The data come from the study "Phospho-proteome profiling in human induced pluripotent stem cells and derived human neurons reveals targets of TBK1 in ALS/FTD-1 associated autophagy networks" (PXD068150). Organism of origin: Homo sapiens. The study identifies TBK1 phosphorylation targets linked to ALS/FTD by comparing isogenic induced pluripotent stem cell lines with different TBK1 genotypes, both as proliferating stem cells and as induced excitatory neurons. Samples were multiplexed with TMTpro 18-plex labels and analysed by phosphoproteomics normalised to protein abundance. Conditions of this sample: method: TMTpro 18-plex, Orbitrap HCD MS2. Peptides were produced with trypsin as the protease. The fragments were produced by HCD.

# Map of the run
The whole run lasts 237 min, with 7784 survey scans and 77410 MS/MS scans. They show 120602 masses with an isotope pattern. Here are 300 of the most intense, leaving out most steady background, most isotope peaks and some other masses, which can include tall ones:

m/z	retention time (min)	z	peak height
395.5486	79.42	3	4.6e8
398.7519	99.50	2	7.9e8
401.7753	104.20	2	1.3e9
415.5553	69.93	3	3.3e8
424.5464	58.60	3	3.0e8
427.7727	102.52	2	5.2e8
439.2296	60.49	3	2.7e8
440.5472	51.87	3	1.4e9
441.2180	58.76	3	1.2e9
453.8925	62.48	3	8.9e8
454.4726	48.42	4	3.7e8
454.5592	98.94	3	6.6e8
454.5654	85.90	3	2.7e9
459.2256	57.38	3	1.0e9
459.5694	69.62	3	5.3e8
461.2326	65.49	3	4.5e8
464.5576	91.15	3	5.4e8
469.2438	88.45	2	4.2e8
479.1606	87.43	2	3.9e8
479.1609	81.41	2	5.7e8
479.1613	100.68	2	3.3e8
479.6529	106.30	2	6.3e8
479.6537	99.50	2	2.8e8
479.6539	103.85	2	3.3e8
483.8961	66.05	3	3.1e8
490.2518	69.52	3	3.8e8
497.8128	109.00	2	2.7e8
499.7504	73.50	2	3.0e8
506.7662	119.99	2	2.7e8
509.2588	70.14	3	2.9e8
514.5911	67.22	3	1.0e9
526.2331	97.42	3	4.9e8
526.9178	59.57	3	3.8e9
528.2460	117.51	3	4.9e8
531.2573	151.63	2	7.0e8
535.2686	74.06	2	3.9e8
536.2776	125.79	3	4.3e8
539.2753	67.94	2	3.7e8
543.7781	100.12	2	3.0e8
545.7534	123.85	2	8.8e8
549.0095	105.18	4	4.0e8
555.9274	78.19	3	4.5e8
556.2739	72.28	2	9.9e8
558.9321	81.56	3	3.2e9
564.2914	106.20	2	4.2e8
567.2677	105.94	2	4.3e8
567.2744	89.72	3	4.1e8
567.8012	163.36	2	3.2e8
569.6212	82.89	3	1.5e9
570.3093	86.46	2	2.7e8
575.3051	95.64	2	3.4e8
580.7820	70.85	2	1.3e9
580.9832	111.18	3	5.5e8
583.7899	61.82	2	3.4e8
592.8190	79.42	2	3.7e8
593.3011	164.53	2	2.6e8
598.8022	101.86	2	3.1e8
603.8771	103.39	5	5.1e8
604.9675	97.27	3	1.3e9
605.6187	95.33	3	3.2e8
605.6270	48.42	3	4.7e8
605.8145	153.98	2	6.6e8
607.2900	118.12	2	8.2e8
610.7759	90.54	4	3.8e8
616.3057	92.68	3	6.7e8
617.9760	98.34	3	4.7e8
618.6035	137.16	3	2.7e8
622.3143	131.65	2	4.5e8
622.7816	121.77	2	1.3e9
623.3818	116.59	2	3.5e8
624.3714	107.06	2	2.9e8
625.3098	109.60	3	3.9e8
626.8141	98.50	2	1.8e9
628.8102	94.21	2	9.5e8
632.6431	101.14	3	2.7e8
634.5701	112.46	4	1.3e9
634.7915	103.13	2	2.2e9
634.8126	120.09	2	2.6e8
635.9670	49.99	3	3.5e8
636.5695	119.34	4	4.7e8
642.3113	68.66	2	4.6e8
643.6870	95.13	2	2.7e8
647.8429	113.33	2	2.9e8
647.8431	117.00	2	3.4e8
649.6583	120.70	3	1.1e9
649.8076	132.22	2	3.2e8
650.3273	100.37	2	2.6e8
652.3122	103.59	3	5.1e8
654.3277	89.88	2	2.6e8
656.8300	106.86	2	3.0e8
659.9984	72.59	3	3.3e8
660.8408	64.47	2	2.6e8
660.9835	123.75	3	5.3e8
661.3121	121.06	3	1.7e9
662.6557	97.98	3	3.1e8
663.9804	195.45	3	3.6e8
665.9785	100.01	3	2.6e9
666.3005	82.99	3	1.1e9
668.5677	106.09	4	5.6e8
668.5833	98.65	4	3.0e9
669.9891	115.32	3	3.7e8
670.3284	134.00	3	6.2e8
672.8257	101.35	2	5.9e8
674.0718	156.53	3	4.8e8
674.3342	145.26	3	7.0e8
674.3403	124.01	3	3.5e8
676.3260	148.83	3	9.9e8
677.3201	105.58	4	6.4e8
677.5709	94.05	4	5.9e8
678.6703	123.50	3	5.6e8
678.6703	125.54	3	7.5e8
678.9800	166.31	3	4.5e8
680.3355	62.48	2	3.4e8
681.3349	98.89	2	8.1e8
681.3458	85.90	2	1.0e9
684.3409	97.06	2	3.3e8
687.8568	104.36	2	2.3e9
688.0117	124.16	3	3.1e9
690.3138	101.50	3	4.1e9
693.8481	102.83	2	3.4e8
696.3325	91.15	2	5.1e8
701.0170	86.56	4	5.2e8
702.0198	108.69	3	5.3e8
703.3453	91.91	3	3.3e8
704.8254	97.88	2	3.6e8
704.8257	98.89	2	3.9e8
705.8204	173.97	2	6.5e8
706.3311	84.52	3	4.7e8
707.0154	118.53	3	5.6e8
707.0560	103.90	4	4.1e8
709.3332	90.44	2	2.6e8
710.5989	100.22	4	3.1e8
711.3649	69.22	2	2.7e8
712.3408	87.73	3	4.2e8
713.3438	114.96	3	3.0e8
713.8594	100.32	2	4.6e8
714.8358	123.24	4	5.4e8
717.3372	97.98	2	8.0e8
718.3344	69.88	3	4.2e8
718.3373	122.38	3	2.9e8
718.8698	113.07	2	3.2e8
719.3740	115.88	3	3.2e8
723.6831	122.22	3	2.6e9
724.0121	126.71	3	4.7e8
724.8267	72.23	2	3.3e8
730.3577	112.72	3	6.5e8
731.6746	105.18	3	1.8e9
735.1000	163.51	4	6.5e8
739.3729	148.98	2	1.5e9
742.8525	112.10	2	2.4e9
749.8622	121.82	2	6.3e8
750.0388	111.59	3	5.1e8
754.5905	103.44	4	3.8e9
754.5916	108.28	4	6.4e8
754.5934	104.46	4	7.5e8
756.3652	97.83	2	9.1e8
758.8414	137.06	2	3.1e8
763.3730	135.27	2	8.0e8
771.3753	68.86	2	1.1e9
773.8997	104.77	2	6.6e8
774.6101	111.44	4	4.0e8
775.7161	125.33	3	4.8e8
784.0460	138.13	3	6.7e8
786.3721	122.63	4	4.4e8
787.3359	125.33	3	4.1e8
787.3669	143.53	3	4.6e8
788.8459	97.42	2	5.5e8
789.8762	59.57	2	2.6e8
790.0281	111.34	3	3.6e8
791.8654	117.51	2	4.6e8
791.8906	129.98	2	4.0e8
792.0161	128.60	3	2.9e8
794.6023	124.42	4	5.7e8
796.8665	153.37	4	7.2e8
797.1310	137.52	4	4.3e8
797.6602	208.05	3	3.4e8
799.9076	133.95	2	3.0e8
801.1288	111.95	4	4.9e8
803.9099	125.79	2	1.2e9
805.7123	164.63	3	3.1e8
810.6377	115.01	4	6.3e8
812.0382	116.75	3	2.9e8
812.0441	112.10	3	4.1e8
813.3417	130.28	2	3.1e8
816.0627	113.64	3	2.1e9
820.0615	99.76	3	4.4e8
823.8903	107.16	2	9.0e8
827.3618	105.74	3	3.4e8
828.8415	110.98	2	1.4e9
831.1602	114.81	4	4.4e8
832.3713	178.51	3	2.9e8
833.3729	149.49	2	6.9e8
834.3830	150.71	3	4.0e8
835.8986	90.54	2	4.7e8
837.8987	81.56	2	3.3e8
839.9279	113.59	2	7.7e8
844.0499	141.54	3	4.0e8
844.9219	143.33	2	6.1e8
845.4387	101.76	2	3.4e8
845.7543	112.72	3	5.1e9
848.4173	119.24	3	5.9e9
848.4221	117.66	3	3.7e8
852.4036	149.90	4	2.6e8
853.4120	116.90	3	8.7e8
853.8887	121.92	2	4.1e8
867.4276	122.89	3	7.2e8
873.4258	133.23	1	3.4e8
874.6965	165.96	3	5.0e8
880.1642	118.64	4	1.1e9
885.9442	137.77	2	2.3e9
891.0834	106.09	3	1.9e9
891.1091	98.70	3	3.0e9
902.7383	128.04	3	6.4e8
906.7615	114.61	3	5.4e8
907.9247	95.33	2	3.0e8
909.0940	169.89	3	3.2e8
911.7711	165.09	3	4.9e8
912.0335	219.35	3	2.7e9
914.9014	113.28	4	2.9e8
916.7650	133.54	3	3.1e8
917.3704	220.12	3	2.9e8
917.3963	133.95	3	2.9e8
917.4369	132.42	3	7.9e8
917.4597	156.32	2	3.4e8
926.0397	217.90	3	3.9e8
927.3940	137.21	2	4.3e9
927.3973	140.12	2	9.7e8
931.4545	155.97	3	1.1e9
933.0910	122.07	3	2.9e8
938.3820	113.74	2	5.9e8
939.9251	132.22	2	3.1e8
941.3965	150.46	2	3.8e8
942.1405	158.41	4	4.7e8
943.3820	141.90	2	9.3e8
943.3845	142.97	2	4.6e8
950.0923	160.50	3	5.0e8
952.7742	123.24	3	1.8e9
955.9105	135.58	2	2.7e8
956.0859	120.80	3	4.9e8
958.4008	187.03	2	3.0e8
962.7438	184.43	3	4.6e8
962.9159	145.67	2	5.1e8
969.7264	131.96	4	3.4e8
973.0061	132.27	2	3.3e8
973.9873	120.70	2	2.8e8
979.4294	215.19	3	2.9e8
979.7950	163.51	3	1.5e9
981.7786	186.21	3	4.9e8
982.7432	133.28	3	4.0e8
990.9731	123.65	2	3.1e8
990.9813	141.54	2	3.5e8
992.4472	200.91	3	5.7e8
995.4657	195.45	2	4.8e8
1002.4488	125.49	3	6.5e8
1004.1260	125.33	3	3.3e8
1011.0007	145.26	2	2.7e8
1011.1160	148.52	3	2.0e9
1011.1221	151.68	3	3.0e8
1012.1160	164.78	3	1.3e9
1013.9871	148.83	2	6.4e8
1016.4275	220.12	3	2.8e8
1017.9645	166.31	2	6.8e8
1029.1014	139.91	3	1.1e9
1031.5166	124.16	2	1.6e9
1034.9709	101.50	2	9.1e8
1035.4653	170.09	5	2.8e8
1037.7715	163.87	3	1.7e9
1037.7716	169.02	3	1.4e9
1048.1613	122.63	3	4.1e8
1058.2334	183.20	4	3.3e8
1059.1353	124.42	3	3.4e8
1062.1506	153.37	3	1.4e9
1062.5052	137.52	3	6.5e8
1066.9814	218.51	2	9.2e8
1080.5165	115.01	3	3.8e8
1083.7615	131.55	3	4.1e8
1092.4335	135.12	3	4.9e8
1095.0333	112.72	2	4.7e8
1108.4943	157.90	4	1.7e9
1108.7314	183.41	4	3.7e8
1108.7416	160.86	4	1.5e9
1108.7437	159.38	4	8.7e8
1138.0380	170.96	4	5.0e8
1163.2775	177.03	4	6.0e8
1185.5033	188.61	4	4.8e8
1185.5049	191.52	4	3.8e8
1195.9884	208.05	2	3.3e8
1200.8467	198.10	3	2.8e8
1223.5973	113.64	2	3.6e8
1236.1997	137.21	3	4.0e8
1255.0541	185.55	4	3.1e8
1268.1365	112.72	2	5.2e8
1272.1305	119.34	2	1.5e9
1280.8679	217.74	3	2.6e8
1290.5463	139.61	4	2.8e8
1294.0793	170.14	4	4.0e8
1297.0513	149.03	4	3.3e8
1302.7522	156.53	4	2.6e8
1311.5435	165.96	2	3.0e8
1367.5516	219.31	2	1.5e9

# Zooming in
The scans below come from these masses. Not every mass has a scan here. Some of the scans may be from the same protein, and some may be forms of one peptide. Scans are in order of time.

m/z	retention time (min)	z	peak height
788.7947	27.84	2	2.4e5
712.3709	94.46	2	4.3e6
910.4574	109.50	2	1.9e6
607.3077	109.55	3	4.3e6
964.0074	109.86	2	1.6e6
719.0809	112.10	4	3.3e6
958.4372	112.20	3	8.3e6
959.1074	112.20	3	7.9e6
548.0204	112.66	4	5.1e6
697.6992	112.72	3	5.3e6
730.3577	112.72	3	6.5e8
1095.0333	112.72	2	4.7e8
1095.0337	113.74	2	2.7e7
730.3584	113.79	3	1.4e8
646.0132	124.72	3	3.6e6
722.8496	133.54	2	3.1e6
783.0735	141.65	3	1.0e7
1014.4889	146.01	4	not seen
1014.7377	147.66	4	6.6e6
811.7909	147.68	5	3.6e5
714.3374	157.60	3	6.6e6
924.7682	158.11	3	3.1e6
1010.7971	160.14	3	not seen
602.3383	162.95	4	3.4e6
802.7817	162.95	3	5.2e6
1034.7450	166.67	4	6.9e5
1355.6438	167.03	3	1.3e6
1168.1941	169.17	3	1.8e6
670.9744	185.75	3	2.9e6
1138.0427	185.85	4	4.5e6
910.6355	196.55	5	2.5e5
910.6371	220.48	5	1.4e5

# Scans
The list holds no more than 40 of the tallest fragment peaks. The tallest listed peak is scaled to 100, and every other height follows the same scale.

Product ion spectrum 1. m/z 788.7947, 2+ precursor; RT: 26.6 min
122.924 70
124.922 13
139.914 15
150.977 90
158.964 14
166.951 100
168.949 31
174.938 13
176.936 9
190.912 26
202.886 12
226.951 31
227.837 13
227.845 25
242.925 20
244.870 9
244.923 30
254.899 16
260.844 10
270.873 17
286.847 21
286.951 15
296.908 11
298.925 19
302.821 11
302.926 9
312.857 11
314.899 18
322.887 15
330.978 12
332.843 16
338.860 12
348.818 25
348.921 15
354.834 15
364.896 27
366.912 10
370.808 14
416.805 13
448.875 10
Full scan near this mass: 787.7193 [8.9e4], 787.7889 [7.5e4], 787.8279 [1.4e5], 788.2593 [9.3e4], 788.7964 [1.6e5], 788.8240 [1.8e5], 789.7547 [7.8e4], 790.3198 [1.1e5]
Best match: unidentified

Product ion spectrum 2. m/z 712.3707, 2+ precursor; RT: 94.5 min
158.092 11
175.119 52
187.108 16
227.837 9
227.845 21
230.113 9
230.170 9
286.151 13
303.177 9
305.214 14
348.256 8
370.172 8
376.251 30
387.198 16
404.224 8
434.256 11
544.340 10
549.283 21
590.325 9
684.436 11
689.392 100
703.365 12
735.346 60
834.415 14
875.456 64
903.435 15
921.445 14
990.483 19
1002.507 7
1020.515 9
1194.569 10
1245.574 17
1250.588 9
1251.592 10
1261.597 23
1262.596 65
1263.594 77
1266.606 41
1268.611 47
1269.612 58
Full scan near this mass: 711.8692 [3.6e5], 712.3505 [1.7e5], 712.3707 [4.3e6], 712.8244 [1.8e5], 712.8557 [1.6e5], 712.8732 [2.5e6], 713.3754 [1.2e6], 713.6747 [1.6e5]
Best match: (+304.21)-EDADVSVTQR
Probability correct: 99%
Assigned peaks:
175.119,y1
303.177,y2
404.224,y3
590.325,y5
689.392,y6
875.456,y8
990.483,y9
434.256,b1
549.283,b2
735.346,b4
834.415,b5
921.445,b6
1020.515,b7
158.092,y1-NH3
286.151,y2-NH3
387.198,y3-NH3
903.435,b6-H2O
1002.507,b7-H2O
703.365,parent-H2O++
187.108,internal-VS
230.113,internal-TQ
305.214,intact tag

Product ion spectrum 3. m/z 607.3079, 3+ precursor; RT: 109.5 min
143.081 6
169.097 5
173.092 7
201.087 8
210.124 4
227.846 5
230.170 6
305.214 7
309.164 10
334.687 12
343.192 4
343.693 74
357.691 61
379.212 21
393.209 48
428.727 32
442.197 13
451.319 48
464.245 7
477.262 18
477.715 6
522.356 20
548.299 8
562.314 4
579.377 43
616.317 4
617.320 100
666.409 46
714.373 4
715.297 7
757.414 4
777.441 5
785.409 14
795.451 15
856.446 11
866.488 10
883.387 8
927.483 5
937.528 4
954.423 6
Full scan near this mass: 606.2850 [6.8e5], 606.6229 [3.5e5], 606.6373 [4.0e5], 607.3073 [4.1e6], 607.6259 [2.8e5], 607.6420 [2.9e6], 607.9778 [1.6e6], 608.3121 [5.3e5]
Best match: (+304.21)-GDAS(+79.97)PAAAESGAK(+304.21)
Probability correct: 99%
Assigned peaks:
451.319,y1
522.356,y2
579.377,y3
666.409,y4
795.451,y5
866.488,y6
937.528,y7
477.262,b2
548.299,b3
715.297,b4
883.387,b6
954.423,b7
777.441,y5-H2O
617.320,b4-H3PO4
714.373,b5-H3PO4
785.409,b6-H3PO4
856.446,b7-H3PO4
927.483,b8-H3PO4
143.081,internal-AA
169.097,internal-PA
173.092,internal-AE-CO
201.087,internal-AE
305.214,intact tag

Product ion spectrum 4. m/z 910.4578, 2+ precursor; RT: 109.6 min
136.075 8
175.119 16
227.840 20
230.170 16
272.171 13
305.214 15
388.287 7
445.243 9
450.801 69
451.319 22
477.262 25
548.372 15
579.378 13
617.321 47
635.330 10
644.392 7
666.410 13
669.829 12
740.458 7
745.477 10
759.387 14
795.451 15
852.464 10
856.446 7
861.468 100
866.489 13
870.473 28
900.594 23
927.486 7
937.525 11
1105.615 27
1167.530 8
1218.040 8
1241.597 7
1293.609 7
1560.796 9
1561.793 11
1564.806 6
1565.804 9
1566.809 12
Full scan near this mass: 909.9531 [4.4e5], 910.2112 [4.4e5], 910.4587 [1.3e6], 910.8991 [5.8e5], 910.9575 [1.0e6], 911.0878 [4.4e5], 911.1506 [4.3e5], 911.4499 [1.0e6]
The same neutral mass as scan 3, at another charge and at about the same time. Recurring here: that scan's b2, y1, y3, y4, y5, y6 and y7.
Best match: (+304.21)-GDAS(+79.97)PAAAESGAK(+304.21)
Probability correct: 99%
Assigned peaks:
451.319,y1
579.378,y3
666.410,y4
795.451,y5
866.489,y6
937.525,y7
1105.615,y9
477.262,b2
617.321,b4-H3PO4
856.446,b7-H3PO4
927.486,b8-H3PO4
861.468,parent-H3PO4++
305.214,intact tag

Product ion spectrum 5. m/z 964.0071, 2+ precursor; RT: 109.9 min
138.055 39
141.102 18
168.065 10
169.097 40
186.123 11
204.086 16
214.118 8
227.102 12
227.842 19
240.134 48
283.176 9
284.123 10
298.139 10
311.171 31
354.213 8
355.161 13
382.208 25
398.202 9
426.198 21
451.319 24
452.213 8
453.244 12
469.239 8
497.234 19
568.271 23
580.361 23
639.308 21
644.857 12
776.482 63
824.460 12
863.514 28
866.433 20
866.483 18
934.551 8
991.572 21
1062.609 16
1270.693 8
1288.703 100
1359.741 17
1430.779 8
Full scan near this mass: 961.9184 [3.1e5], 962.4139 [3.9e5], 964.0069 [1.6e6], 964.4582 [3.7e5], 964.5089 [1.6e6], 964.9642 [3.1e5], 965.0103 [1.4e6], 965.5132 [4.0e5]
Best match: GEPAAAAAPEAGASPVEK(+304.21)
Probability correct: 99%
Assigned peaks:
451.319,y1
580.361,y2
776.482,y4
863.514,y5
934.551,y6
991.572,y7
1062.609,y8
1288.703,y10
644.857,y10++
1359.741,y11
1430.779,y12
284.123,b3
355.161,b4
426.198,b5
497.234,b6
568.271,b7
639.308,b8
1270.693,y10-H2O
398.202,a5
469.239,a6
141.102,internal-PA-CO
169.097,internal-PA
214.118,internal-AAA
227.102,internal-EP
240.134,internal-PAA
298.139,internal-EPA
311.171,internal-PAAA
382.208,internal-PAAAA
453.244,internal-PAAAAA

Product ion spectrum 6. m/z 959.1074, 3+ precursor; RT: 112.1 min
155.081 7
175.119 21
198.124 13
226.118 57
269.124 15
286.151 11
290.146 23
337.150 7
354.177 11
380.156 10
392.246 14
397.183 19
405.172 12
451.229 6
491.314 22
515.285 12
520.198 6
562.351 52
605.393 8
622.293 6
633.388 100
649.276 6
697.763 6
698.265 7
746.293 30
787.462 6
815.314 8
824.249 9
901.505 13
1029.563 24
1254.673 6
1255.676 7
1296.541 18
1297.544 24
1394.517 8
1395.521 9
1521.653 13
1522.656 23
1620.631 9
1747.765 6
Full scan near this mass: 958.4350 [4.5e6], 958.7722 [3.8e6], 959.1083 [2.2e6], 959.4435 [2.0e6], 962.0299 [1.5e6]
Best match: (+304.21)-SVAAPGNQPQPQPQQQS(+79.97)PEDDDR selected as M+2
Probability correct: 98%
Assigned peaks:
175.119,y1
290.146,y2
405.172,y3
520.198,y4
746.293,y6
1394.517,y11
697.763,y11++
392.246,b1
491.314,b2
562.351,b3
633.388,b4
787.462,b6
901.505,b7
1029.563,b8
1254.673,b10
815.314,y7-H3PO4
1296.541,y11-H3PO4
1521.653,y13-H3PO4
605.393,a4
155.081,internal-PG
198.124,internal-QP-CO
226.118,internal-QP
269.124,internal-PGN
354.177,internal-QPQ
397.183,internal-PGNQ
451.229,internal-QPQP
622.293,internal-PGNQPQ
698.265,y11++ iso1
1255.676,b10 iso1
1297.544,y11-H3PO4 iso1
1395.521,y11 iso1
1522.656,y13-H3PO4 iso1

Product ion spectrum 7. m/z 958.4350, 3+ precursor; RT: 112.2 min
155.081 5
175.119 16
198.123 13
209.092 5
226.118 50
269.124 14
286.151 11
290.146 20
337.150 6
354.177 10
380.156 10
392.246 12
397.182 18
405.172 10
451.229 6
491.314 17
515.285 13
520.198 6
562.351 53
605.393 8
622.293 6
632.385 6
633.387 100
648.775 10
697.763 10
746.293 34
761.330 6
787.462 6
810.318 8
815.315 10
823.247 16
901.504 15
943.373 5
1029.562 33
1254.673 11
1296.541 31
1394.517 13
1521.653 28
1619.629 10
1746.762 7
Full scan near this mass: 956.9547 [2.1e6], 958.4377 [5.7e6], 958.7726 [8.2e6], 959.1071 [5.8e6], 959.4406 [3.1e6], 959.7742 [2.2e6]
Best match: (+304.21)-SVAAPGNQPQPQPQQQS(+79.97)PEDDDR
Probability correct: 99%
Assigned peaks:
175.119,y1
290.146,y2
405.172,y3
520.198,y4
746.293,y6
1394.517,y11
697.763,y11++
1619.629,y13
810.318,y13++
392.246,b1
491.314,b2
562.351,b3
633.387,b4
787.462,b6
901.504,b7
1029.562,b8
1254.673,b10
815.315,y7-H3PO4
943.373,y8-H3PO4
1296.541,y11-H3PO4
648.775,y11-H3PO4++
1521.653,y13-H3PO4
761.330,y13-H3PO4++
1746.762,y15-H3PO4
605.393,a4
155.081,internal-PG
198.123,internal-QP-CO
226.118,internal-QP
269.124,internal-PGN
354.177,internal-QPQ
397.182,internal-PGNQ
451.229,internal-QPQP
622.293,internal-PGNQPQ

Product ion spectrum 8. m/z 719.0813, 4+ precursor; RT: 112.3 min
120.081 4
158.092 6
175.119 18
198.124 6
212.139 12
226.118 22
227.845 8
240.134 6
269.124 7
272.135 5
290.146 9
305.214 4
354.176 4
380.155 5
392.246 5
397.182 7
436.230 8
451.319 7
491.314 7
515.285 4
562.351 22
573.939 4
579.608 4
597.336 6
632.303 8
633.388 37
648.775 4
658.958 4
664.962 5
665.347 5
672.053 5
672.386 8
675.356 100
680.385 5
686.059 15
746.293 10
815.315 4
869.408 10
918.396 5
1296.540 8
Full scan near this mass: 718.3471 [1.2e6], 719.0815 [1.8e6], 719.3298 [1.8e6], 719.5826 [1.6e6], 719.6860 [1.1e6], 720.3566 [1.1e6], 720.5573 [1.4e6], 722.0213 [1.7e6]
The same neutral mass as scan 7, at another charge and at about the same time. The peaks in common include that scan's b1, b2, b3, b4, y1, y2 and y6.
Best match: (+304.21)-SVAAPGNQPQPQPQQQS(+79.97)PEDDDR
Probability correct: 90%
Assigned peaks:
175.119,y1
290.146,y2
746.293,y6
392.246,b1
491.314,b2
562.351,b3
633.388,b4
158.092,y1-NH3
272.135,y2-H2O
815.315,y7-H3PO4
1296.540,y11-H3PO4
648.775,y11-H3PO4++
226.118,internal-APG
240.134,internal-AAP
269.124,internal-PGN
354.176,internal-QPQ
397.182,internal-PGNQ
305.214,intact tag

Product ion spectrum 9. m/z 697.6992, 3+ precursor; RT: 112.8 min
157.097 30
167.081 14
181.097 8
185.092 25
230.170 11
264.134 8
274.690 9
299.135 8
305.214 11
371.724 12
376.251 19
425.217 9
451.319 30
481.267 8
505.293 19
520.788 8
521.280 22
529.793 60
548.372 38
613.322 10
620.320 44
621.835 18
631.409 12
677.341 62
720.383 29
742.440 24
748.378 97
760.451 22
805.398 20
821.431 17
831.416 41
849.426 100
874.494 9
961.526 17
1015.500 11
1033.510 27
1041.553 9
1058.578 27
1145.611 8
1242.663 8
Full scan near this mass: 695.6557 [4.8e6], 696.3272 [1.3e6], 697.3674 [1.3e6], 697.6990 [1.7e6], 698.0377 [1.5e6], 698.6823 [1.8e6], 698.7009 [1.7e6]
Best match: (+304.21)-AEDGATPSPSNET(-18.01)PK(+304.21)
Probability correct: 90%
Assigned peaks:
451.319,y1
548.372,y2
274.690,y2++
631.409,y3
760.451,y4
874.494,y5
961.526,y6
481.267,y6++
1058.578,y7
529.793,y7++
1145.611,y8
1242.663,y9
621.835,y9++
376.251,b1
505.293,b2
620.320,b3
677.341,b4
748.378,b5
849.426,b6
1033.510,b8
742.440,y4-H2O
371.724,y4-H2O++
1041.553,y7-NH3
520.788,y7-H2O++
521.280,y7-NH3++
613.322,y9-NH3++
831.416,b6-H2O
1015.500,b8-H2O
720.383,a5
821.431,a6
157.097,internal-PS-CO
167.081,internal-PS-H2O
181.097,internal-T(-18.01)P
185.092,internal-PS
299.135,internal-PSN
305.214,intact tag

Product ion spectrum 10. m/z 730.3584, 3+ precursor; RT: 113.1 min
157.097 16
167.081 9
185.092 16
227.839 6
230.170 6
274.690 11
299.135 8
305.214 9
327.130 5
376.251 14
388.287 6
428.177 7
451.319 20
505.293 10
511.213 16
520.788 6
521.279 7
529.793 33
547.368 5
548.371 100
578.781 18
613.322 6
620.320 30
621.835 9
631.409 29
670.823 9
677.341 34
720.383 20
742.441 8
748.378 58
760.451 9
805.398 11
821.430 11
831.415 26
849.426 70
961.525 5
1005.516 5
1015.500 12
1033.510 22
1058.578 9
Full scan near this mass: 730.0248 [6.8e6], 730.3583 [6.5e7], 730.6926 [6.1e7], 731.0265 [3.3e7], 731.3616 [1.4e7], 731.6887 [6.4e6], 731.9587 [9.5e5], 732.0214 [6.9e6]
Compared with scan 9, this peptide measures about 97.98 Da heavier. Recurring here: that scan's b3, b4, b5, b6, b8, y1, y2 and y2++. Moved by the same mass, divided by the ion's charge: that scan's y7++ to 578.781, y9++ to 670.823.
Best match: (+304.21)-AEDGATPSPSNET(+79.97)PK(+304.21)
Probability correct: 98%
Assigned peaks:
451.319,y1
548.371,y2
274.690,y2++
578.781,y7++
670.823,y9++
376.251,b1
505.293,b2
620.320,b3
677.341,b4
748.378,b5
849.426,b6
1033.510,b8
631.409,y3-H3PO4
760.451,y4-H3PO4
961.525,y6-H3PO4
1058.578,y7-H3PO4
529.793,y7-H3PO4++
621.835,y9-H3PO4++
831.415,b6-H2O
1015.500,b8-H2O
720.383,a5
821.430,a6
1005.516,a8
157.097,internal-PS-CO
167.081,internal-PS-H2O
185.092,internal-PS
299.135,internal-PSN
428.177,internal-PSNE
305.214,intact tag

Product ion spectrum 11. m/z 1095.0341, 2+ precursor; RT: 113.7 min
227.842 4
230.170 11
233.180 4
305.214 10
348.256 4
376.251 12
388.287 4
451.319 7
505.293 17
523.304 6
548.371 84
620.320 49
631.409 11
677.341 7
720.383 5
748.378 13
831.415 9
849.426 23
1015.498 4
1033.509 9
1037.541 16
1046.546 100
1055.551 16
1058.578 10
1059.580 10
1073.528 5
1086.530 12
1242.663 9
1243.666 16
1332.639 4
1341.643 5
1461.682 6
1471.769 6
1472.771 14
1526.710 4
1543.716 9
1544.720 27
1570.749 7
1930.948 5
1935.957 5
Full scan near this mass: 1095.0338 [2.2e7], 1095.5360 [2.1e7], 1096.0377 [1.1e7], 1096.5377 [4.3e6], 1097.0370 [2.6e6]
Same neutral mass as scan 10, at another charge. Shared peaks include that scan's b2, b3, b4, b5, b6, b8, y1 and y2.
Best match: (+304.21)-AEDGATPSPSNET(+79.97)PK(+304.21)
Probability correct: 95%
Assigned peaks:
451.319,y1
548.371,y2
376.251,b1
505.293,b2
620.320,b3
677.341,b4
748.378,b5
849.426,b6
1033.509,b8
631.409,y3-H3PO4
1058.578,y7-H3PO4
1242.663,y9-H3PO4
1471.769,y12-H3PO4
831.415,b6-H2O
1015.498,b8-H2O
1543.716,b13-H3PO4
348.256,a1
720.383,a5
305.214,intact tag
1059.580,y7-H3PO4 iso1

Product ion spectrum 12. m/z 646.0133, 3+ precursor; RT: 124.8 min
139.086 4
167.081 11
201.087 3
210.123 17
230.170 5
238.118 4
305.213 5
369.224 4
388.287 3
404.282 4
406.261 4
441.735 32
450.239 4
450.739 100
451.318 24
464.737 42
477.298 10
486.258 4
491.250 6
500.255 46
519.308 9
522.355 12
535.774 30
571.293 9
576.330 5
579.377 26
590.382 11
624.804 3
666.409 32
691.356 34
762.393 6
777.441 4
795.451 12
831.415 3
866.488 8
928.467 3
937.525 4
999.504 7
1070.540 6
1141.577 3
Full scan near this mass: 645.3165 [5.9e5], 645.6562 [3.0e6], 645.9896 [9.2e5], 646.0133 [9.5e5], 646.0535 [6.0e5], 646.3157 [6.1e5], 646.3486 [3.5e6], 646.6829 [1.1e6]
Against scan 3, the neutral mass is about 116.12 Da heavier. Recurring here: that scan's y1, y2, y3, y4, y5, y6 and y7. Moved by the same mass: scan 3's b4 to 831.415 (b6 here), b6 to 999.504 (b8 here), b7 to 1070.540 (b9 here).
Best match: (+304.21)-VN(-17.03)GDASPAAAESGAK(+304.21)
Probability correct: 70%
Assigned peaks:
451.318,y1
522.355,y2
579.377,y3
666.409,y4
795.451,y5
866.488,y6
937.525,y7
404.282,b1
831.415,b6
928.467,b7
999.504,b8
1070.540,b9
1141.577,b10
777.441,y5-H2O
305.213,intact tag

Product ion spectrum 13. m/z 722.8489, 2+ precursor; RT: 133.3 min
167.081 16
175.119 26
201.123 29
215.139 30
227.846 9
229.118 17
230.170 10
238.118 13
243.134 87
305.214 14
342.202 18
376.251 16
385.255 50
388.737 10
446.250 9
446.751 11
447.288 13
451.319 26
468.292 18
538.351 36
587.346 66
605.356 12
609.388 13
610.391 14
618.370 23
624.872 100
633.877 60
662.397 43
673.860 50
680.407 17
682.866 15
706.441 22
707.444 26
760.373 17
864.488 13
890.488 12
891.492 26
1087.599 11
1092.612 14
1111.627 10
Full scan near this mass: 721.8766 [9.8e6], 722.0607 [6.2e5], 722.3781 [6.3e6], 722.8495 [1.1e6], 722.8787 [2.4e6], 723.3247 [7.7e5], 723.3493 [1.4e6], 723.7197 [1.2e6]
Best match: (+304.21)-AAAS(+79.97)PPT(+79.97)PIR
Probability correct: 99%
Assigned peaks:
175.119,y1
385.255,y3
760.373,y6
376.251,b1
447.288,b2
468.292,y4-H3PO4
662.397,y6-H3PO4
587.346,b4-H3PO4
673.860,parent-H3PO4++
305.214,intact tag

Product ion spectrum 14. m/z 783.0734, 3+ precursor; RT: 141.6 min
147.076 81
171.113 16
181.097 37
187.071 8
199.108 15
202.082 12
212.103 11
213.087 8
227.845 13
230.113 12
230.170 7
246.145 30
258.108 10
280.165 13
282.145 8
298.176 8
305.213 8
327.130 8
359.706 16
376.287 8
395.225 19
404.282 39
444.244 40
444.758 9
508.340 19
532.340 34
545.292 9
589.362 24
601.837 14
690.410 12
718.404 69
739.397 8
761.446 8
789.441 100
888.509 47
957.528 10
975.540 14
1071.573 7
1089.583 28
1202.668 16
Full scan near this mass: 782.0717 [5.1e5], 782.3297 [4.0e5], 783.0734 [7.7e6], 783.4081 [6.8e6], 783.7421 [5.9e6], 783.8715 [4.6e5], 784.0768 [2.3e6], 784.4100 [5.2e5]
Best match: (+304.21)-VQGEAVSNIQENTQTPTVQ
Probability correct: 99%
Assigned peaks:
147.076,y1
246.145,y2
444.244,y4
545.292,y5
404.282,b1
532.340,b2
589.362,b3
718.404,b4
789.441,b5
888.509,b6
975.540,b7
1089.583,b8
1202.668,b9
957.528,b7-H2O
1071.573,b8-H2O
376.287,a1
690.410,a4
761.446,a5
171.113,internal-AV
181.097,internal-TP-H2O
187.071,internal-GE
199.108,internal-TP
202.082,internal-SN
212.103,internal-TQ-H2O
230.113,internal-TQ
258.108,internal-QE
280.165,internal-PTV-H2O
298.176,internal-PTV
305.213,intact tag

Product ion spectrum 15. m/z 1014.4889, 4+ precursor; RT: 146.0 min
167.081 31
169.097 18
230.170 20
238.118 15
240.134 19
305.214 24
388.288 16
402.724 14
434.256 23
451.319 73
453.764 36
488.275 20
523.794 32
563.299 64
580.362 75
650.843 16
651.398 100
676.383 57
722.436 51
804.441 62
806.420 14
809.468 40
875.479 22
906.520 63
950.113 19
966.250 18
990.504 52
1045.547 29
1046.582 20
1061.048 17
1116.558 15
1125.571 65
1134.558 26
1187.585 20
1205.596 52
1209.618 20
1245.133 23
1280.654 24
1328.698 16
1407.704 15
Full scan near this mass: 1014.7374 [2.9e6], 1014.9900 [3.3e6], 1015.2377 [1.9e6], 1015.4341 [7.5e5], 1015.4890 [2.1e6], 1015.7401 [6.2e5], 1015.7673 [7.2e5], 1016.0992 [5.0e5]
Best match: (+304.21)-EELQANGSAPAADK(+304.21)EEPAAAGS(+79.97)GAAS(+79.97)PSAAEK(+304.21)
Probability correct: 50%
Competing matches: (+304.21)-EELQANGS(+79.97)APAADK(+304.21)EEPAAAGSGAAS(+79.97)PSAAEK(+304.21) [40%]
The peaks do not settle the modification site.
Assigned peaks, taking the likeliest candidate:
451.319,y1
580.362,y2
651.398,y3
722.436,y4
809.468,y5
906.520,y6
453.764,y6++
434.256,b1
563.299,b2
676.383,b3
804.441,b4
875.479,b5
488.275,y7-H3PO4++
1046.582,y8-H3PO4
523.794,y8-H3PO4++
1187.585,b9-NH3
169.097,internal-AP
240.134,internal-APA
806.420,internal-DK(+304.21)EE
305.214,intact tag

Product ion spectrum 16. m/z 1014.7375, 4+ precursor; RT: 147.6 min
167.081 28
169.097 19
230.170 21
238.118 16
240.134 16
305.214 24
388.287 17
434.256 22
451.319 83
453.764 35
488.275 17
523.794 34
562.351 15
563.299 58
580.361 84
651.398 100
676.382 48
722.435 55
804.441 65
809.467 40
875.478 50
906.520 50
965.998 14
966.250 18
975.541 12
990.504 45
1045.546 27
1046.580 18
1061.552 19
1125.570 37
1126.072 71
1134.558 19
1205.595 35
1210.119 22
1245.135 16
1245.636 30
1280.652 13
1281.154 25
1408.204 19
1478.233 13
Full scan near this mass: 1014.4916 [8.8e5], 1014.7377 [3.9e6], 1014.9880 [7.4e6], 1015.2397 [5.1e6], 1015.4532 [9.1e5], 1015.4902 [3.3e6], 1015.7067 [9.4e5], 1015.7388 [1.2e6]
Best match: (+304.21)-EELQAN(+0.98)GSAPAADK(+304.21)EEPAAAGS(+79.97)GAAS(+79.97)PSAAEK(+304.21)
Probability correct: 90%
Assigned peaks:
451.319,y1
580.361,y2
651.398,y3
722.435,y4
809.467,y5
906.520,y6
453.764,y6++
434.256,b1
563.299,b2
676.382,b3
804.441,b4
875.478,b5
990.504,b6
1134.558,b8
1205.595,b9
1125.570,b16++
1245.135,b19++
1280.652,b20++
562.351,y2-H2O
975.541,y7-H3PO4
488.275,y7-H3PO4++
1046.580,y8-H3PO4
523.794,y8-H3PO4++
169.097,internal-AP
240.134,internal-APA
305.214,intact tag
1126.072,b16++ iso1
1245.636,b19++ iso1
1281.154,b20++ iso1

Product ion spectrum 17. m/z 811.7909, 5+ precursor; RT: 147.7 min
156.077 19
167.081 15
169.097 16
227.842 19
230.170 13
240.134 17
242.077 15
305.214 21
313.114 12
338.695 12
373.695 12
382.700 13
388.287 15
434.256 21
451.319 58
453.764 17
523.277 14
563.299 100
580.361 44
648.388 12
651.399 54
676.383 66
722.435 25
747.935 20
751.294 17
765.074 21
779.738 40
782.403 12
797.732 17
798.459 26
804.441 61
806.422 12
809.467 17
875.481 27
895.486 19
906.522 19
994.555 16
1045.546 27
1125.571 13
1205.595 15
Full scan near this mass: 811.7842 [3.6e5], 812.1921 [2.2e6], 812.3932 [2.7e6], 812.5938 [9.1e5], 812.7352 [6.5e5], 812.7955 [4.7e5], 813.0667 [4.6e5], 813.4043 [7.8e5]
Against scan 16, the neutral mass is about 1.00 Da lighter. Shared peaks include scan 16's b5, y1, y2, y3, y4, y5, y6 and y6++.
Best match: (+304.21)-EELQANGS(+79.97)APAADK(+304.21)EEPAAAGSGAAS(+79.97)PSAAEK(+304.21)
Probability correct: 60%
Competing matches: (+304.21)-EELQANGSAPAADK(+304.21)EEPAAAGS(+79.97)GAAS(+79.97)PSAAEK(+304.21) [20%]; (+304.21)-EELQANGS(+79.97)APAADK(+304.21)EEPAAAGS(+79.97)GAASPSAAEK(+304.21) [10%]
The peaks do not settle the modification site.
Assigned peaks, taking the likeliest candidate:
451.319,y1
580.361,y2
651.399,y3
722.435,y4
809.467,y5
906.522,y6
453.764,y6++
434.256,b1
563.299,b2
676.383,b3
804.441,b4
875.481,b5
648.388,a3
169.097,internal-AP
240.134,internal-APA
806.422,internal-DK(+304.21)EE
305.214,intact tag

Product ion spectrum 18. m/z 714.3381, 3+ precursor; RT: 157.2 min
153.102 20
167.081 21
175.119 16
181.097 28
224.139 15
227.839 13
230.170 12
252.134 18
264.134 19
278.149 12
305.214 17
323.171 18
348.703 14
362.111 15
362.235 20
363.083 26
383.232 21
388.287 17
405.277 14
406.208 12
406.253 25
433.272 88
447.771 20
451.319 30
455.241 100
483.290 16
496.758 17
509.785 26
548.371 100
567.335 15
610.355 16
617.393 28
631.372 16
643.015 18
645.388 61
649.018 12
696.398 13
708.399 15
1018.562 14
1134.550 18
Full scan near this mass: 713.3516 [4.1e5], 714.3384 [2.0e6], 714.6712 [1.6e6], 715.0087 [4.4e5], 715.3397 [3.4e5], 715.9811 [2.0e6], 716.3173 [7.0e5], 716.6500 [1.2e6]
Best match: (+304.21)-GAPTT(+79.97)PAAT(+79.97)PPS(+79.97)PK(+304.21)
Probability correct: 95%
Assigned peaks:
451.319,y1
548.371,y2
455.241,y5++
362.235,b1
433.272,b2
631.372,b4
617.393,y3-H3PO4
406.253,y5-H3PO4++
496.758,y6-H3PO4++
1134.550,b9-H3PO4
405.277,a2
362.111,internal-PPS(+79.97)
305.214,intact tag

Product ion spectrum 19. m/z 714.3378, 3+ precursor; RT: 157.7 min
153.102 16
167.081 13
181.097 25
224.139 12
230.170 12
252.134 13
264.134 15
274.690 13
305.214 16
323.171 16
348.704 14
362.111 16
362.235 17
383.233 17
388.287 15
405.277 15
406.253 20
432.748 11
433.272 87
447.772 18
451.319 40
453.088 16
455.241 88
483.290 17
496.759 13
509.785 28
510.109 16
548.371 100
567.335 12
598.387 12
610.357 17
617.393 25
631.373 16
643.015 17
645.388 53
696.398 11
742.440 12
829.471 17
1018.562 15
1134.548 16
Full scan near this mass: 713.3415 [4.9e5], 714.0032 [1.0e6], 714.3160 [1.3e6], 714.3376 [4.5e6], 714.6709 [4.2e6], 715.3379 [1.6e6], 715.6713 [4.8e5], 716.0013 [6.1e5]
Same precursor as scan 18. Recurring here: that scan's b1, b2, b4, y1, y2 and y5++.
Best match: (+304.21)-GAPTT(+79.97)PAAT(+79.97)PPS(+79.97)PK(+304.21)
Probability correct: 95%
Assigned peaks:
451.319,y1
548.371,y2
274.690,y2++
455.241,y5++
362.235,b1
433.272,b2
631.373,b4
617.393,y3-H3PO4
406.253,y5-H3PO4++
496.759,y6-H3PO4++
1134.548,b9-H3PO4
405.277,a2
362.111,internal-PPS(+79.97)
305.214,intact tag

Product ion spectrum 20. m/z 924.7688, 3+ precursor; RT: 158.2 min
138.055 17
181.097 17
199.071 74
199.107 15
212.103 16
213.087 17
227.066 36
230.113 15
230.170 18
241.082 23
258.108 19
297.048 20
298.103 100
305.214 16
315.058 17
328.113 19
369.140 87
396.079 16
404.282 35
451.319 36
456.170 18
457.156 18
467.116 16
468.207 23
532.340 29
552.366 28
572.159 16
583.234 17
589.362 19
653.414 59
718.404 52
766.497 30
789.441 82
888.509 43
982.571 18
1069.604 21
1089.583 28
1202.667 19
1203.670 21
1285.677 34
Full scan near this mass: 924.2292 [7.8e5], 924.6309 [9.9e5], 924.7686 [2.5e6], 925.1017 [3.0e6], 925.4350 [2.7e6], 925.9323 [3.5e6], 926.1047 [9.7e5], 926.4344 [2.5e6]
Against scan 14, this peptide measures about 425.09 Da heavier. Shared peaks include that scan's b1, b2, b3, b4, b5, b6, b8 and b9. Moved by the same mass: scan 14's y1 to 572.159 (y4 here).
Best match: (+304.21)-VQGEAVSNIQENTQTPTVQEES(+79.97)
Probability correct: 55%
Competing matches: (+304.21)-VQGEAVSNIQENTQT(+79.97)PTVQEES [20%]; (+304.21)-VQGEAVSNIQENTQTPT(+79.97)VQEES [10%]
The peaks do not settle the modification site.
Assigned peaks, taking the likeliest candidate:
315.058,y2
572.159,y4
404.282,b1
532.340,b2
589.362,b3
718.404,b4
789.441,b5
888.509,b6
1089.583,b8
1202.667,b9
297.048,y2-H2O
258.108,internal-GEA
305.214,intact tag
1203.670,b9 iso1

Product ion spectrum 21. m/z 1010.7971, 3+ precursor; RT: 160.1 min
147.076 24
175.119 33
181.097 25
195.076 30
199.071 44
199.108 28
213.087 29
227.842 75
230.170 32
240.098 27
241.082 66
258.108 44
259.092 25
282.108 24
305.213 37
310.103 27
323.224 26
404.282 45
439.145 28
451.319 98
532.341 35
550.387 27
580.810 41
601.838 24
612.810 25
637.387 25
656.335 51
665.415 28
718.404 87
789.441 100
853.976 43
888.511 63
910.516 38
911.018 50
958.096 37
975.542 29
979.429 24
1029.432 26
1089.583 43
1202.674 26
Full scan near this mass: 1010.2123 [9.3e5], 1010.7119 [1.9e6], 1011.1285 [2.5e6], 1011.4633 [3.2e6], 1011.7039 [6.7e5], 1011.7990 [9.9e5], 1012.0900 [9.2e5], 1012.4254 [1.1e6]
Compared with scan 14, this peptide measures about 683.17 Da heavier. The peaks in common include scan 14's b1, b2, b4, b5, b6, b7, b8 and b9.
Best match: (+304.21)-VQGEAVSNIQENTQTPTVQEES(+79.97)EE
Probability correct: 55%
Competing matches: (+304.21)-VQGEAVSNIQENTQT(+79.97)PTVQEESEE [20%]; (+304.21)-VQGEAVSNIQENTQTPT(+79.97)VQEESEE [10%]
The peaks do not settle the modification site.
Assigned peaks, taking the likeliest candidate:
404.282,b1
532.341,b2
718.404,b4
789.441,b5
888.511,b6
975.542,b7
1089.583,b8
1202.674,b9
259.092,y2-H2O
1029.432,y9-H3PO4
240.098,internal-GEA-H2O
258.108,internal-GEA
305.213,intact tag

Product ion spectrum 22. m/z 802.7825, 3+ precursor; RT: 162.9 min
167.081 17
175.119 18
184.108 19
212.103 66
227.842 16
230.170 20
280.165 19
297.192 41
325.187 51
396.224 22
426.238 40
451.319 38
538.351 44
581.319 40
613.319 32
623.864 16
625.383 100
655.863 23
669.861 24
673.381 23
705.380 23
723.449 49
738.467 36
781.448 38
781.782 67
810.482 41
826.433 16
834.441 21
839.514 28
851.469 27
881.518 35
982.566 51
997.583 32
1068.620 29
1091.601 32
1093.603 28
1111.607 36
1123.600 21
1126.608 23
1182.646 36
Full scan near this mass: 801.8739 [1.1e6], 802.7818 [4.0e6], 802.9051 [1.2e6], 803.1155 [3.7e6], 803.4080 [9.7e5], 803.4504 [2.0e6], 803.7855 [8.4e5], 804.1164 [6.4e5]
Best match: (+304.21)-FRQDLM(+15.99)NIAGTTLSSK(+304.21)
Probability correct: 99%
Assigned peaks:
451.319,y1
538.351,y2
625.383,y3
738.467,y4
839.514,y5
997.583,y7
1068.620,y8
851.469,b4
426.238,b4++
613.319,b7++
669.861,b8++
705.380,b9++
834.441,b4-NH3
781.448,parent-CH4SO+++
781.782,parent-CH4SO+++ iso1

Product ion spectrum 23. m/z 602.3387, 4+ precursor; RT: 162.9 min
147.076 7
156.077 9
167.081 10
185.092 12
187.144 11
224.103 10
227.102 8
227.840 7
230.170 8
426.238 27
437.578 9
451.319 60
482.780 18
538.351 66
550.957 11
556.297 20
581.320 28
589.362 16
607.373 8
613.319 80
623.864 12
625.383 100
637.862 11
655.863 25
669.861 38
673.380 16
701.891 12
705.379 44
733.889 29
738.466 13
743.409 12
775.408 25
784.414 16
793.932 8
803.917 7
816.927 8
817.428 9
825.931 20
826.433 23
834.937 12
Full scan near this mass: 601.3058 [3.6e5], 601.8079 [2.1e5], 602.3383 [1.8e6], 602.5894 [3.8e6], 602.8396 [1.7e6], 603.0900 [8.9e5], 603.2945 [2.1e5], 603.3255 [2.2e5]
The same neutral mass as scan 22, in a different charge state and at about the same time. Recurring here: scan 22's b4++, b7++, b8++, b9++, y1, y2, y3 and y4.
Best match: (+304.21)-FRQDLM(+15.99)NIAGTTLSSK(+304.21)
Probability correct: 99%
Assigned peaks:
451.319,y1
538.351,y2
625.383,y3
738.466,y4
426.238,b4++
482.780,b5++
556.297,b6++
613.319,b7++
669.861,b8++
705.379,b9++
733.889,b10++
784.414,b11++
834.937,b12++
607.373,y3-H2O
775.408,b11-H2O++
825.931,b12-H2O++
826.433,b12-H2O++ iso1

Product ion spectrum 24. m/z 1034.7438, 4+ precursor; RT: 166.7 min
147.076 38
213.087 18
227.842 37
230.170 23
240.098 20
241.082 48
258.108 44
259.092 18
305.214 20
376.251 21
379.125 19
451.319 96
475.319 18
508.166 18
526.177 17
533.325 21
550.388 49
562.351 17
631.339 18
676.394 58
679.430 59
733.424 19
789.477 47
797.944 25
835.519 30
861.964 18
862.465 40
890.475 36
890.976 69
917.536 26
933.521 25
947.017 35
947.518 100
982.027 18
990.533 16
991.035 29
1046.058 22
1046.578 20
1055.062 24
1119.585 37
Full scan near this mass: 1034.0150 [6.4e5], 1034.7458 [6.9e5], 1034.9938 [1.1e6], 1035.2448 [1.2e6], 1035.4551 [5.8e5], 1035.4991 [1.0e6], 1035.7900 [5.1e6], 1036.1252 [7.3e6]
Best match: (+304.21)-AVSNIQENTQT(+79.97)PTVQEESEEEEVDETGVEVK(+304.21)
Probability correct: 50%
Competing matches: (+304.21)-AVSNIQENTQTPTVQEES(+79.97)EEEEVDETGVEVK(+304.21) [15%]; (+304.21)-AVSNIQENTQTPTVQEESEEEEVDET(+79.97)GVEVK(+304.21) [10%]; (+304.21)-AVSNIQENTQTPT(+79.97)VQEESEEEEVDETGVEVK(+304.21) [10%]
The peaks do not settle the modification site.
Assigned peaks, taking the likeliest candidate:
451.319,y1
550.388,y2
679.430,y3
835.519,y5
376.251,b1
475.319,b2
562.351,b3
676.394,b4
789.477,b5
917.536,b6
1046.578,b7
305.214,intact tag

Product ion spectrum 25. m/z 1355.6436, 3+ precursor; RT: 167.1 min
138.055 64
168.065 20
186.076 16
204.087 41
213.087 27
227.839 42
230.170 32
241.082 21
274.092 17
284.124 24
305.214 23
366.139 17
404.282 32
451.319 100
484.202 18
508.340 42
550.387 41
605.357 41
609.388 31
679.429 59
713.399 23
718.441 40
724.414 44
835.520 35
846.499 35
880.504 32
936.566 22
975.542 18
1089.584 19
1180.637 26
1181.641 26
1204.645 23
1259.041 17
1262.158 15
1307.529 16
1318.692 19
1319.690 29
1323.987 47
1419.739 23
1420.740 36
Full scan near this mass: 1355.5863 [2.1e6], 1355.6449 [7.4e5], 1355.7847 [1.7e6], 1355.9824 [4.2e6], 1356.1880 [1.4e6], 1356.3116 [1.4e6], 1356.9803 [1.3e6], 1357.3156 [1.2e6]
Best match: (+304.21)-VSNIQENTQTPTVQEES(+79.97)EEEEVDETGVEVK(+304.21)
Probability correct: 55%
Competing matches: (+304.21)-VSNIQENTQTPT(+79.97)VQEESEEEEVDETGVEVK(+304.21) [30%]
The peaks do not settle the modification site.
Assigned peaks, taking the likeliest candidate:
451.319,y1
550.387,y2
679.429,y3
835.520,y5
936.566,y6
1180.637,y8
404.282,b1
605.357,b3
718.441,b4
846.499,b5
975.542,b6
1089.584,b7
1318.692,b9
1419.739,b10
305.214,intact tag
1181.641,y8 iso1
1319.690,b9 iso1
1420.740,b10 iso1

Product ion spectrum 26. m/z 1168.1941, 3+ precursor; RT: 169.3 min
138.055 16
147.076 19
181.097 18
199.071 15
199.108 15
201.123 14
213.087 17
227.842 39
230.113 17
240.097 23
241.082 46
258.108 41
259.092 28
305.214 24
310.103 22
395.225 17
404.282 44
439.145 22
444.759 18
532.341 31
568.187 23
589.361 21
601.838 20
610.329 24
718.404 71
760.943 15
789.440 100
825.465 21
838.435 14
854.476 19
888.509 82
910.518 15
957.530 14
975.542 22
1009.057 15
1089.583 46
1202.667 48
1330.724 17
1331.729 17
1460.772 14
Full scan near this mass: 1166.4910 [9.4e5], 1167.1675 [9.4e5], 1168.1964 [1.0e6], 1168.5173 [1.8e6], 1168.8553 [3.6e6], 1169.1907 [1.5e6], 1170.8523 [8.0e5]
Best match: (+304.21)-VQGEAVSNIQENTQT(+79.97)PTVQEESEEEEVD
Probability correct: 45%
Competing matches: (+304.21)-VQGEAVSNIQENTQTPTVQEES(+79.97)EEEEVD [25%]; (+304.21)-VQGEAVSNIQENTQTPT(+79.97)VQEESEEEEVD [10%]; (+304.21)-VQGEAVSNIQENT(+79.97)QTPTVQEESEEEEVD [5%]
The peaks do not settle the modification site.
Assigned peaks, taking the likeliest candidate:
404.282,b1
532.341,b2
589.361,b3
718.404,b4
789.440,b5
888.509,b6
975.542,b7
1089.583,b8
1202.667,b9
1330.724,b10
957.530,b7-H2O
181.097,internal-PT-H2O
199.108,internal-PT
201.123,internal-TV
230.113,internal-TQ
240.097,internal-QE-H2O
241.082,internal-EE-H2O
258.108,internal-QE
259.092,internal-EE
305.214,intact tag
1331.729,b10 iso1

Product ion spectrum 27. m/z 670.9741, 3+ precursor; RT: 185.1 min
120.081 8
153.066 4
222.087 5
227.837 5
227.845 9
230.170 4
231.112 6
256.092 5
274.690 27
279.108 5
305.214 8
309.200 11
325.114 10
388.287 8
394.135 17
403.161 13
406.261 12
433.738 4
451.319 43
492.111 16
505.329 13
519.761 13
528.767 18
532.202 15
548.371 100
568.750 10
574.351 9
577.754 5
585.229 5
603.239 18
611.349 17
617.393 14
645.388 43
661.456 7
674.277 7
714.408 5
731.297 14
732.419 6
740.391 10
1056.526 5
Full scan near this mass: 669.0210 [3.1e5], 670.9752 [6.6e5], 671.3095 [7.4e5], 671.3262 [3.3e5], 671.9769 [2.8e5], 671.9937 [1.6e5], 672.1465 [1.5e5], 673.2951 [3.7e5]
Best match: (+304.21)-TVS(+79.97)ASS(+79.97)T(+79.97)GDLPK(+304.21)
Probability correct: 75%
Competing matches: (+304.21)-TVSAS(+79.97)S(+79.97)T(+79.97)GDLPK(+304.21) [10%]; (+304.21)-TVS(+79.97)AS(+79.97)S(+79.97)TGDLPK(+304.21) [5%]
The peaks do not settle the modification site.
Assigned peaks, taking the likeliest candidate:
451.319,y1
548.371,y2
274.690,y2++
661.456,y3
406.261,b1
505.329,b2
574.351,b3-H3PO4
645.388,b4-H3PO4
732.419,b5-H3PO4
305.214,intact tag

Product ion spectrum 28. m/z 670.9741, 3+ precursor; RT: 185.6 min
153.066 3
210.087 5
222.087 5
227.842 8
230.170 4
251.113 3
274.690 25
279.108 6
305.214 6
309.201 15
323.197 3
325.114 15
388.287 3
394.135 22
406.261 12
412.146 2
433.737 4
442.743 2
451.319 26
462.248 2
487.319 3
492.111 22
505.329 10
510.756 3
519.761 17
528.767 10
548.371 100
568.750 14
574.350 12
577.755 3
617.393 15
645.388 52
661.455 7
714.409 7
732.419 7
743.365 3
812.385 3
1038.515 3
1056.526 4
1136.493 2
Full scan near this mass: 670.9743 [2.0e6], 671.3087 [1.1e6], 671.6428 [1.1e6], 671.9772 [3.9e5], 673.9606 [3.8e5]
Best match: (+304.21)-TVS(+79.97)ASS(+79.97)T(+79.97)GDLPK(+304.21)
Probability correct: 85%
Competing matches: (+304.21)-TVS(+79.97)AS(+79.97)S(+79.97)TGDLPK(+304.21) [10%]
The peaks do not settle the modification site.
Assigned peaks, taking the likeliest candidate:
451.319,y1
548.371,y2
274.690,y2++
661.455,y3
406.261,b1
505.329,b2
743.365,b4
487.319,b2-H2O
574.350,b3-H3PO4
645.388,b4-H3PO4
732.419,b5-H3PO4
812.385,b5-H2O
305.214,intact tag

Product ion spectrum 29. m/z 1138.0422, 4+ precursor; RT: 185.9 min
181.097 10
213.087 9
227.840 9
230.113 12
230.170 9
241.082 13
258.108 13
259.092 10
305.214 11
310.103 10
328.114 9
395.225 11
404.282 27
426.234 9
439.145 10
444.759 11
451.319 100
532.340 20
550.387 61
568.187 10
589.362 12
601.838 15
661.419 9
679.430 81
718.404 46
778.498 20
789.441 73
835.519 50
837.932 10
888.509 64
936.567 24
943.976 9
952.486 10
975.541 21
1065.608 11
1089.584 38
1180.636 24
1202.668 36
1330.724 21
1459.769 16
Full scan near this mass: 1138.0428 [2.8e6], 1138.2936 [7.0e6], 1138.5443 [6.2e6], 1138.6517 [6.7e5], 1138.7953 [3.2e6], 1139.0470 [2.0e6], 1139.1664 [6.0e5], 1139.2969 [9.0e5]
Best match: (+304.21)-VQGEAVSNIQENTQTPTVQEES(+79.97)EEEEVDETGVEVK(+304.21)
Probability correct: 45%
Competing matches: (+304.21)-VQGEAVSNIQENTQT(+79.97)PTVQEESEEEEVDETGVEVK(+304.21) [30%]; (+304.21)-VQGEAVSNIQENTQTPT(+79.97)VQEESEEEEVDETGVEVK(+304.21) [20%]
The peaks do not settle the modification site.
Assigned peaks, taking the likeliest candidate:
451.319,y1
550.387,y2
679.430,y3
778.498,y4
835.519,y5
936.567,y6
1065.608,y7
1180.636,y8
404.282,b1
532.340,b2
589.362,b3
718.404,b4
789.441,b5
888.509,b6
975.541,b7
1089.584,b8
1202.668,b9
1330.724,b10
1459.769,b11
661.419,y3-H2O
230.113,internal-TQ
241.082,internal-EE-H2O
258.108,internal-QE
259.092,internal-EE
426.234,internal-PTVQ
305.214,intact tag

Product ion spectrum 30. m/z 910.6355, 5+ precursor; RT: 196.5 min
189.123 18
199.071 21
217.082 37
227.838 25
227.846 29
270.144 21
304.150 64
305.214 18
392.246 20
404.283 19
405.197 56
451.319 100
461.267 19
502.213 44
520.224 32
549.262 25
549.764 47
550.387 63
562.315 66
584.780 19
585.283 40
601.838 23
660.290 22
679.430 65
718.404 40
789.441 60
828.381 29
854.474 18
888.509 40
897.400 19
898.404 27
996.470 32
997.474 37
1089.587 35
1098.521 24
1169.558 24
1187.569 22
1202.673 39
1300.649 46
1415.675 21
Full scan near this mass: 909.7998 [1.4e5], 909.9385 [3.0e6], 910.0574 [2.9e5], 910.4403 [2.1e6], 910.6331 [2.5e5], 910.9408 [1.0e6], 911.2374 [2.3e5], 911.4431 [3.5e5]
Best match: (+304.21)-VQGEAVSNIQENTQTPTVQEESEEEEVDET(+79.97)GVEVK(+304.21)
Probability correct: 30%
Competing matches: (+304.21)-VQGEAVSNIQENTQT(+79.97)PTVQEESEEEEVDETGVEVK(+304.21) [25%]; (+304.21)-VQGEAVSNIQENTQTPTVQEES(+79.97)EEEEVDETGVEVK(+304.21) [20%]; (+304.21)-VQGEAVSNIQENT(+79.97)QTPTVQEESEEEEVDETGVEVK(+304.21) [5%]
The peaks do not settle the modification site.
Assigned peaks, taking the likeliest candidate:
451.319,y1
550.387,y2
679.430,y3
404.283,b1
718.404,b4
789.441,b5
888.509,b6
1089.587,b8
1202.673,b9
997.474,y15-H3PO4++
305.214,intact tag

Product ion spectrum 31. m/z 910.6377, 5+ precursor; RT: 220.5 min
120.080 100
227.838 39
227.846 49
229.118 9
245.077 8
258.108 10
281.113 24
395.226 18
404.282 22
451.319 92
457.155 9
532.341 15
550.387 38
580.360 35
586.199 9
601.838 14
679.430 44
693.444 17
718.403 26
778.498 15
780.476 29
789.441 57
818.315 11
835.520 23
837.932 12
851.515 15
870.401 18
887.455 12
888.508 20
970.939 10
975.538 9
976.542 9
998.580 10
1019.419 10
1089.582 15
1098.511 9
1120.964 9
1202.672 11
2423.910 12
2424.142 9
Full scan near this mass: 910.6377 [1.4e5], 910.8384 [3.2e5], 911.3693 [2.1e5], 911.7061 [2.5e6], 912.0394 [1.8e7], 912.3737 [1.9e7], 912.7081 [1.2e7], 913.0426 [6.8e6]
Best match: (+304.21)-VQGEAVSNIQENTQT(+79.97)PTVQEESEEEEVDETGVEVK(+304.21)
Probability correct: 40%
Competing matches: (+304.21)-VQGEAVSNIQENTQTPTVQEESEEEEVDET(+79.97)GVEVK(+304.21) [20%]; (+304.21)-VQGEAVSNIQENTQTPTVQEES(+79.97)EEEEVDETGVEVK(+304.21) [15%]; (+304.21)-VQGEAVSNIQENTQTPT(+79.97)VQEESEEEEVDETGVEVK(+304.21) [10%]
The peaks do not settle the modification site.
Assigned peaks, taking the likeliest candidate:
451.319,y1
550.387,y2
679.430,y3
778.498,y4
835.520,y5
404.282,b1
532.341,b2
718.403,b4
789.441,b5
888.508,b6
975.538,b7
1089.582,b8
1202.672,b9
229.118,internal-EV
245.077,internal-DE
258.108,internal-QE
976.542,b7 iso1

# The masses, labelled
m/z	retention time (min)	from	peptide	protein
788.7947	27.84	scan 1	unlabelled	-
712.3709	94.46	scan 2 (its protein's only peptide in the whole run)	(+304.21)-EDADVSVTQR	FANCI (rests on one peptide)
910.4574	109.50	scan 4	(+304.21)-GDAS(+79.97)PAAAESGAK(+304.21)	MARCKS
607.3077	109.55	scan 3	(+304.21)-GDAS(+79.97)PAAAESGAK(+304.21)	MARCKS
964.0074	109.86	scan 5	GEPAAAAAPEAGASPVEK(+304.21)	MARCKS
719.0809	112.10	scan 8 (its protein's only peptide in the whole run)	(+304.21)-SVAAPGNQPQPQPQQQS(+79.97)PEDDDR	BATF3 (rests on one peptide)
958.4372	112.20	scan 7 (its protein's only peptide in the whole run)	(+304.21)-SVAAPGNQPQPQPQQQS(+79.97)PEDDDR	BATF3 (rests on one peptide)
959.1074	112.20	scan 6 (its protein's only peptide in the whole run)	(+304.21)-SVAAPGNQPQPQPQQQS(+79.97)PEDDDR selected as M+2	BATF3 (rests on one peptide)
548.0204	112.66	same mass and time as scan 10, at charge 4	(+304.21)-AEDGATPSPSNET(+79.97)PK(+304.21)	MARCKS
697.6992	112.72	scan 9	(+304.21)-AEDGATPSPSNET(-18.01)PK(+304.21)	MARCKS
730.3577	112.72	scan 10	(+304.21)-AEDGATPSPSNET(+79.97)PK(+304.21)	MARCKS
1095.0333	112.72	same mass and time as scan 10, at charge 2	(+304.21)-AEDGATPSPSNET(+79.97)PK(+304.21)	MARCKS
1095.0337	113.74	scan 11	(+304.21)-AEDGATPSPSNET(+79.97)PK(+304.21)	MARCKS
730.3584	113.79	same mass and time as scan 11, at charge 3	(+304.21)-AEDGATPSPSNET(+79.97)PK(+304.21)	MARCKS
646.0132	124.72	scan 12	(+304.21)-VN(-17.03)GDASPAAAESGAK(+304.21) (uncertain)	MARCKS, if the peptide is right
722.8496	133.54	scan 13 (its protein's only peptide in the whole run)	(+304.21)-AAAS(+79.97)PPT(+79.97)PIR	PSRC1 (rests on one peptide)
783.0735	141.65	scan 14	(+304.21)-VQGEAVSNIQENTQTPTVQ	NACA (or a close relative)
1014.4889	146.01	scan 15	(+304.21)-EELQANGSAPAADK(+304.21)EEPAAAGS(+79.97)GAAS(+79.97)PSAAEK(+304.21) (site uncertain)	MARCKS
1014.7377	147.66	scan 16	(+304.21)-EELQAN(+0.98)GSAPAADK(+304.21)EEPAAAGS(+79.97)GAAS(+79.97)PSAAEK(+304.21)	MARCKS
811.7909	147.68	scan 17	(+304.21)-EELQANGS(+79.97)APAADK(+304.21)EEPAAAGSGAAS(+79.97)PSAAEK(+304.21) (site uncertain)	MARCKS
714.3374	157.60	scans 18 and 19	(+304.21)-GAPTT(+79.97)PAAT(+79.97)PPS(+79.97)PK(+304.21)	NACA
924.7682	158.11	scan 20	(+304.21)-VQGEAVSNIQENTQTPTVQEES(+79.97) (site uncertain)	NACA
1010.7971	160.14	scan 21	(+304.21)-VQGEAVSNIQENTQTPTVQEES(+79.97)EE (site uncertain)	NACA
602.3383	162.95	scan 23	(+304.21)-FRQDLM(+15.99)NIAGTTLSSK(+304.21)	CCT2
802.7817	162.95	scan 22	(+304.21)-FRQDLM(+15.99)NIAGTTLSSK(+304.21)	CCT2
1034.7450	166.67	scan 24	(+304.21)-AVSNIQENTQT(+79.97)PTVQEESEEEEVDETGVEVK(+304.21) (site uncertain)	NACA
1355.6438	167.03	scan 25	(+304.21)-VSNIQENTQTPTVQEES(+79.97)EEEEVDETGVEVK(+304.21) (site uncertain)	NACA
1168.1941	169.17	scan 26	(+304.21)-VQGEAVSNIQENTQT(+79.97)PTVQEESEEEEVD (site uncertain)	NACA
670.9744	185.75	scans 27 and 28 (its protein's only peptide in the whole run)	(+304.21)-TVS(+79.97)ASS(+79.97)T(+79.97)GDLPK(+304.21) (site uncertain)	SRPK2 (rests on one peptide)
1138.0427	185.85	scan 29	(+304.21)-VQGEAVSNIQENTQTPTVQEES(+79.97)EEEEVDETGVEVK(+304.21) (site uncertain)	NACA
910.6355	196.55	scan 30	(+304.21)-VQGEAVSNIQENTQTPTVQEESEEEEVDET(+79.97)GVEVK(+304.21) (site uncertain)	NACA
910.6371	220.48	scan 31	(+304.21)-VQGEAVSNIQENTQT(+79.97)PTVQEESEEEEVDETGVEVK(+304.21) (site uncertain)	NACA

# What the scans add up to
- Scans 3, 4, 5, 9, 10, 11, 15, 16 and 17: 4 peptides of Myristoylated alanine-rich C-kinase substrate (MARCKS, P29966). These scans cover residues 43-105 and 138-152 of its 332 residues. Scan 12 may belong here too.
- Scans 14, 18, 19, 20, 21, 24, 25, 26, 29, 30 and 31: 8 peptides of Nascent polypeptide-associated complex subunit alpha, muscle-specific form (NACA, E9PAV3). These scans cover residues 1124-1137 and 2008-2042 of its 2078 residues. 1 of the peptides could also come from a close relative.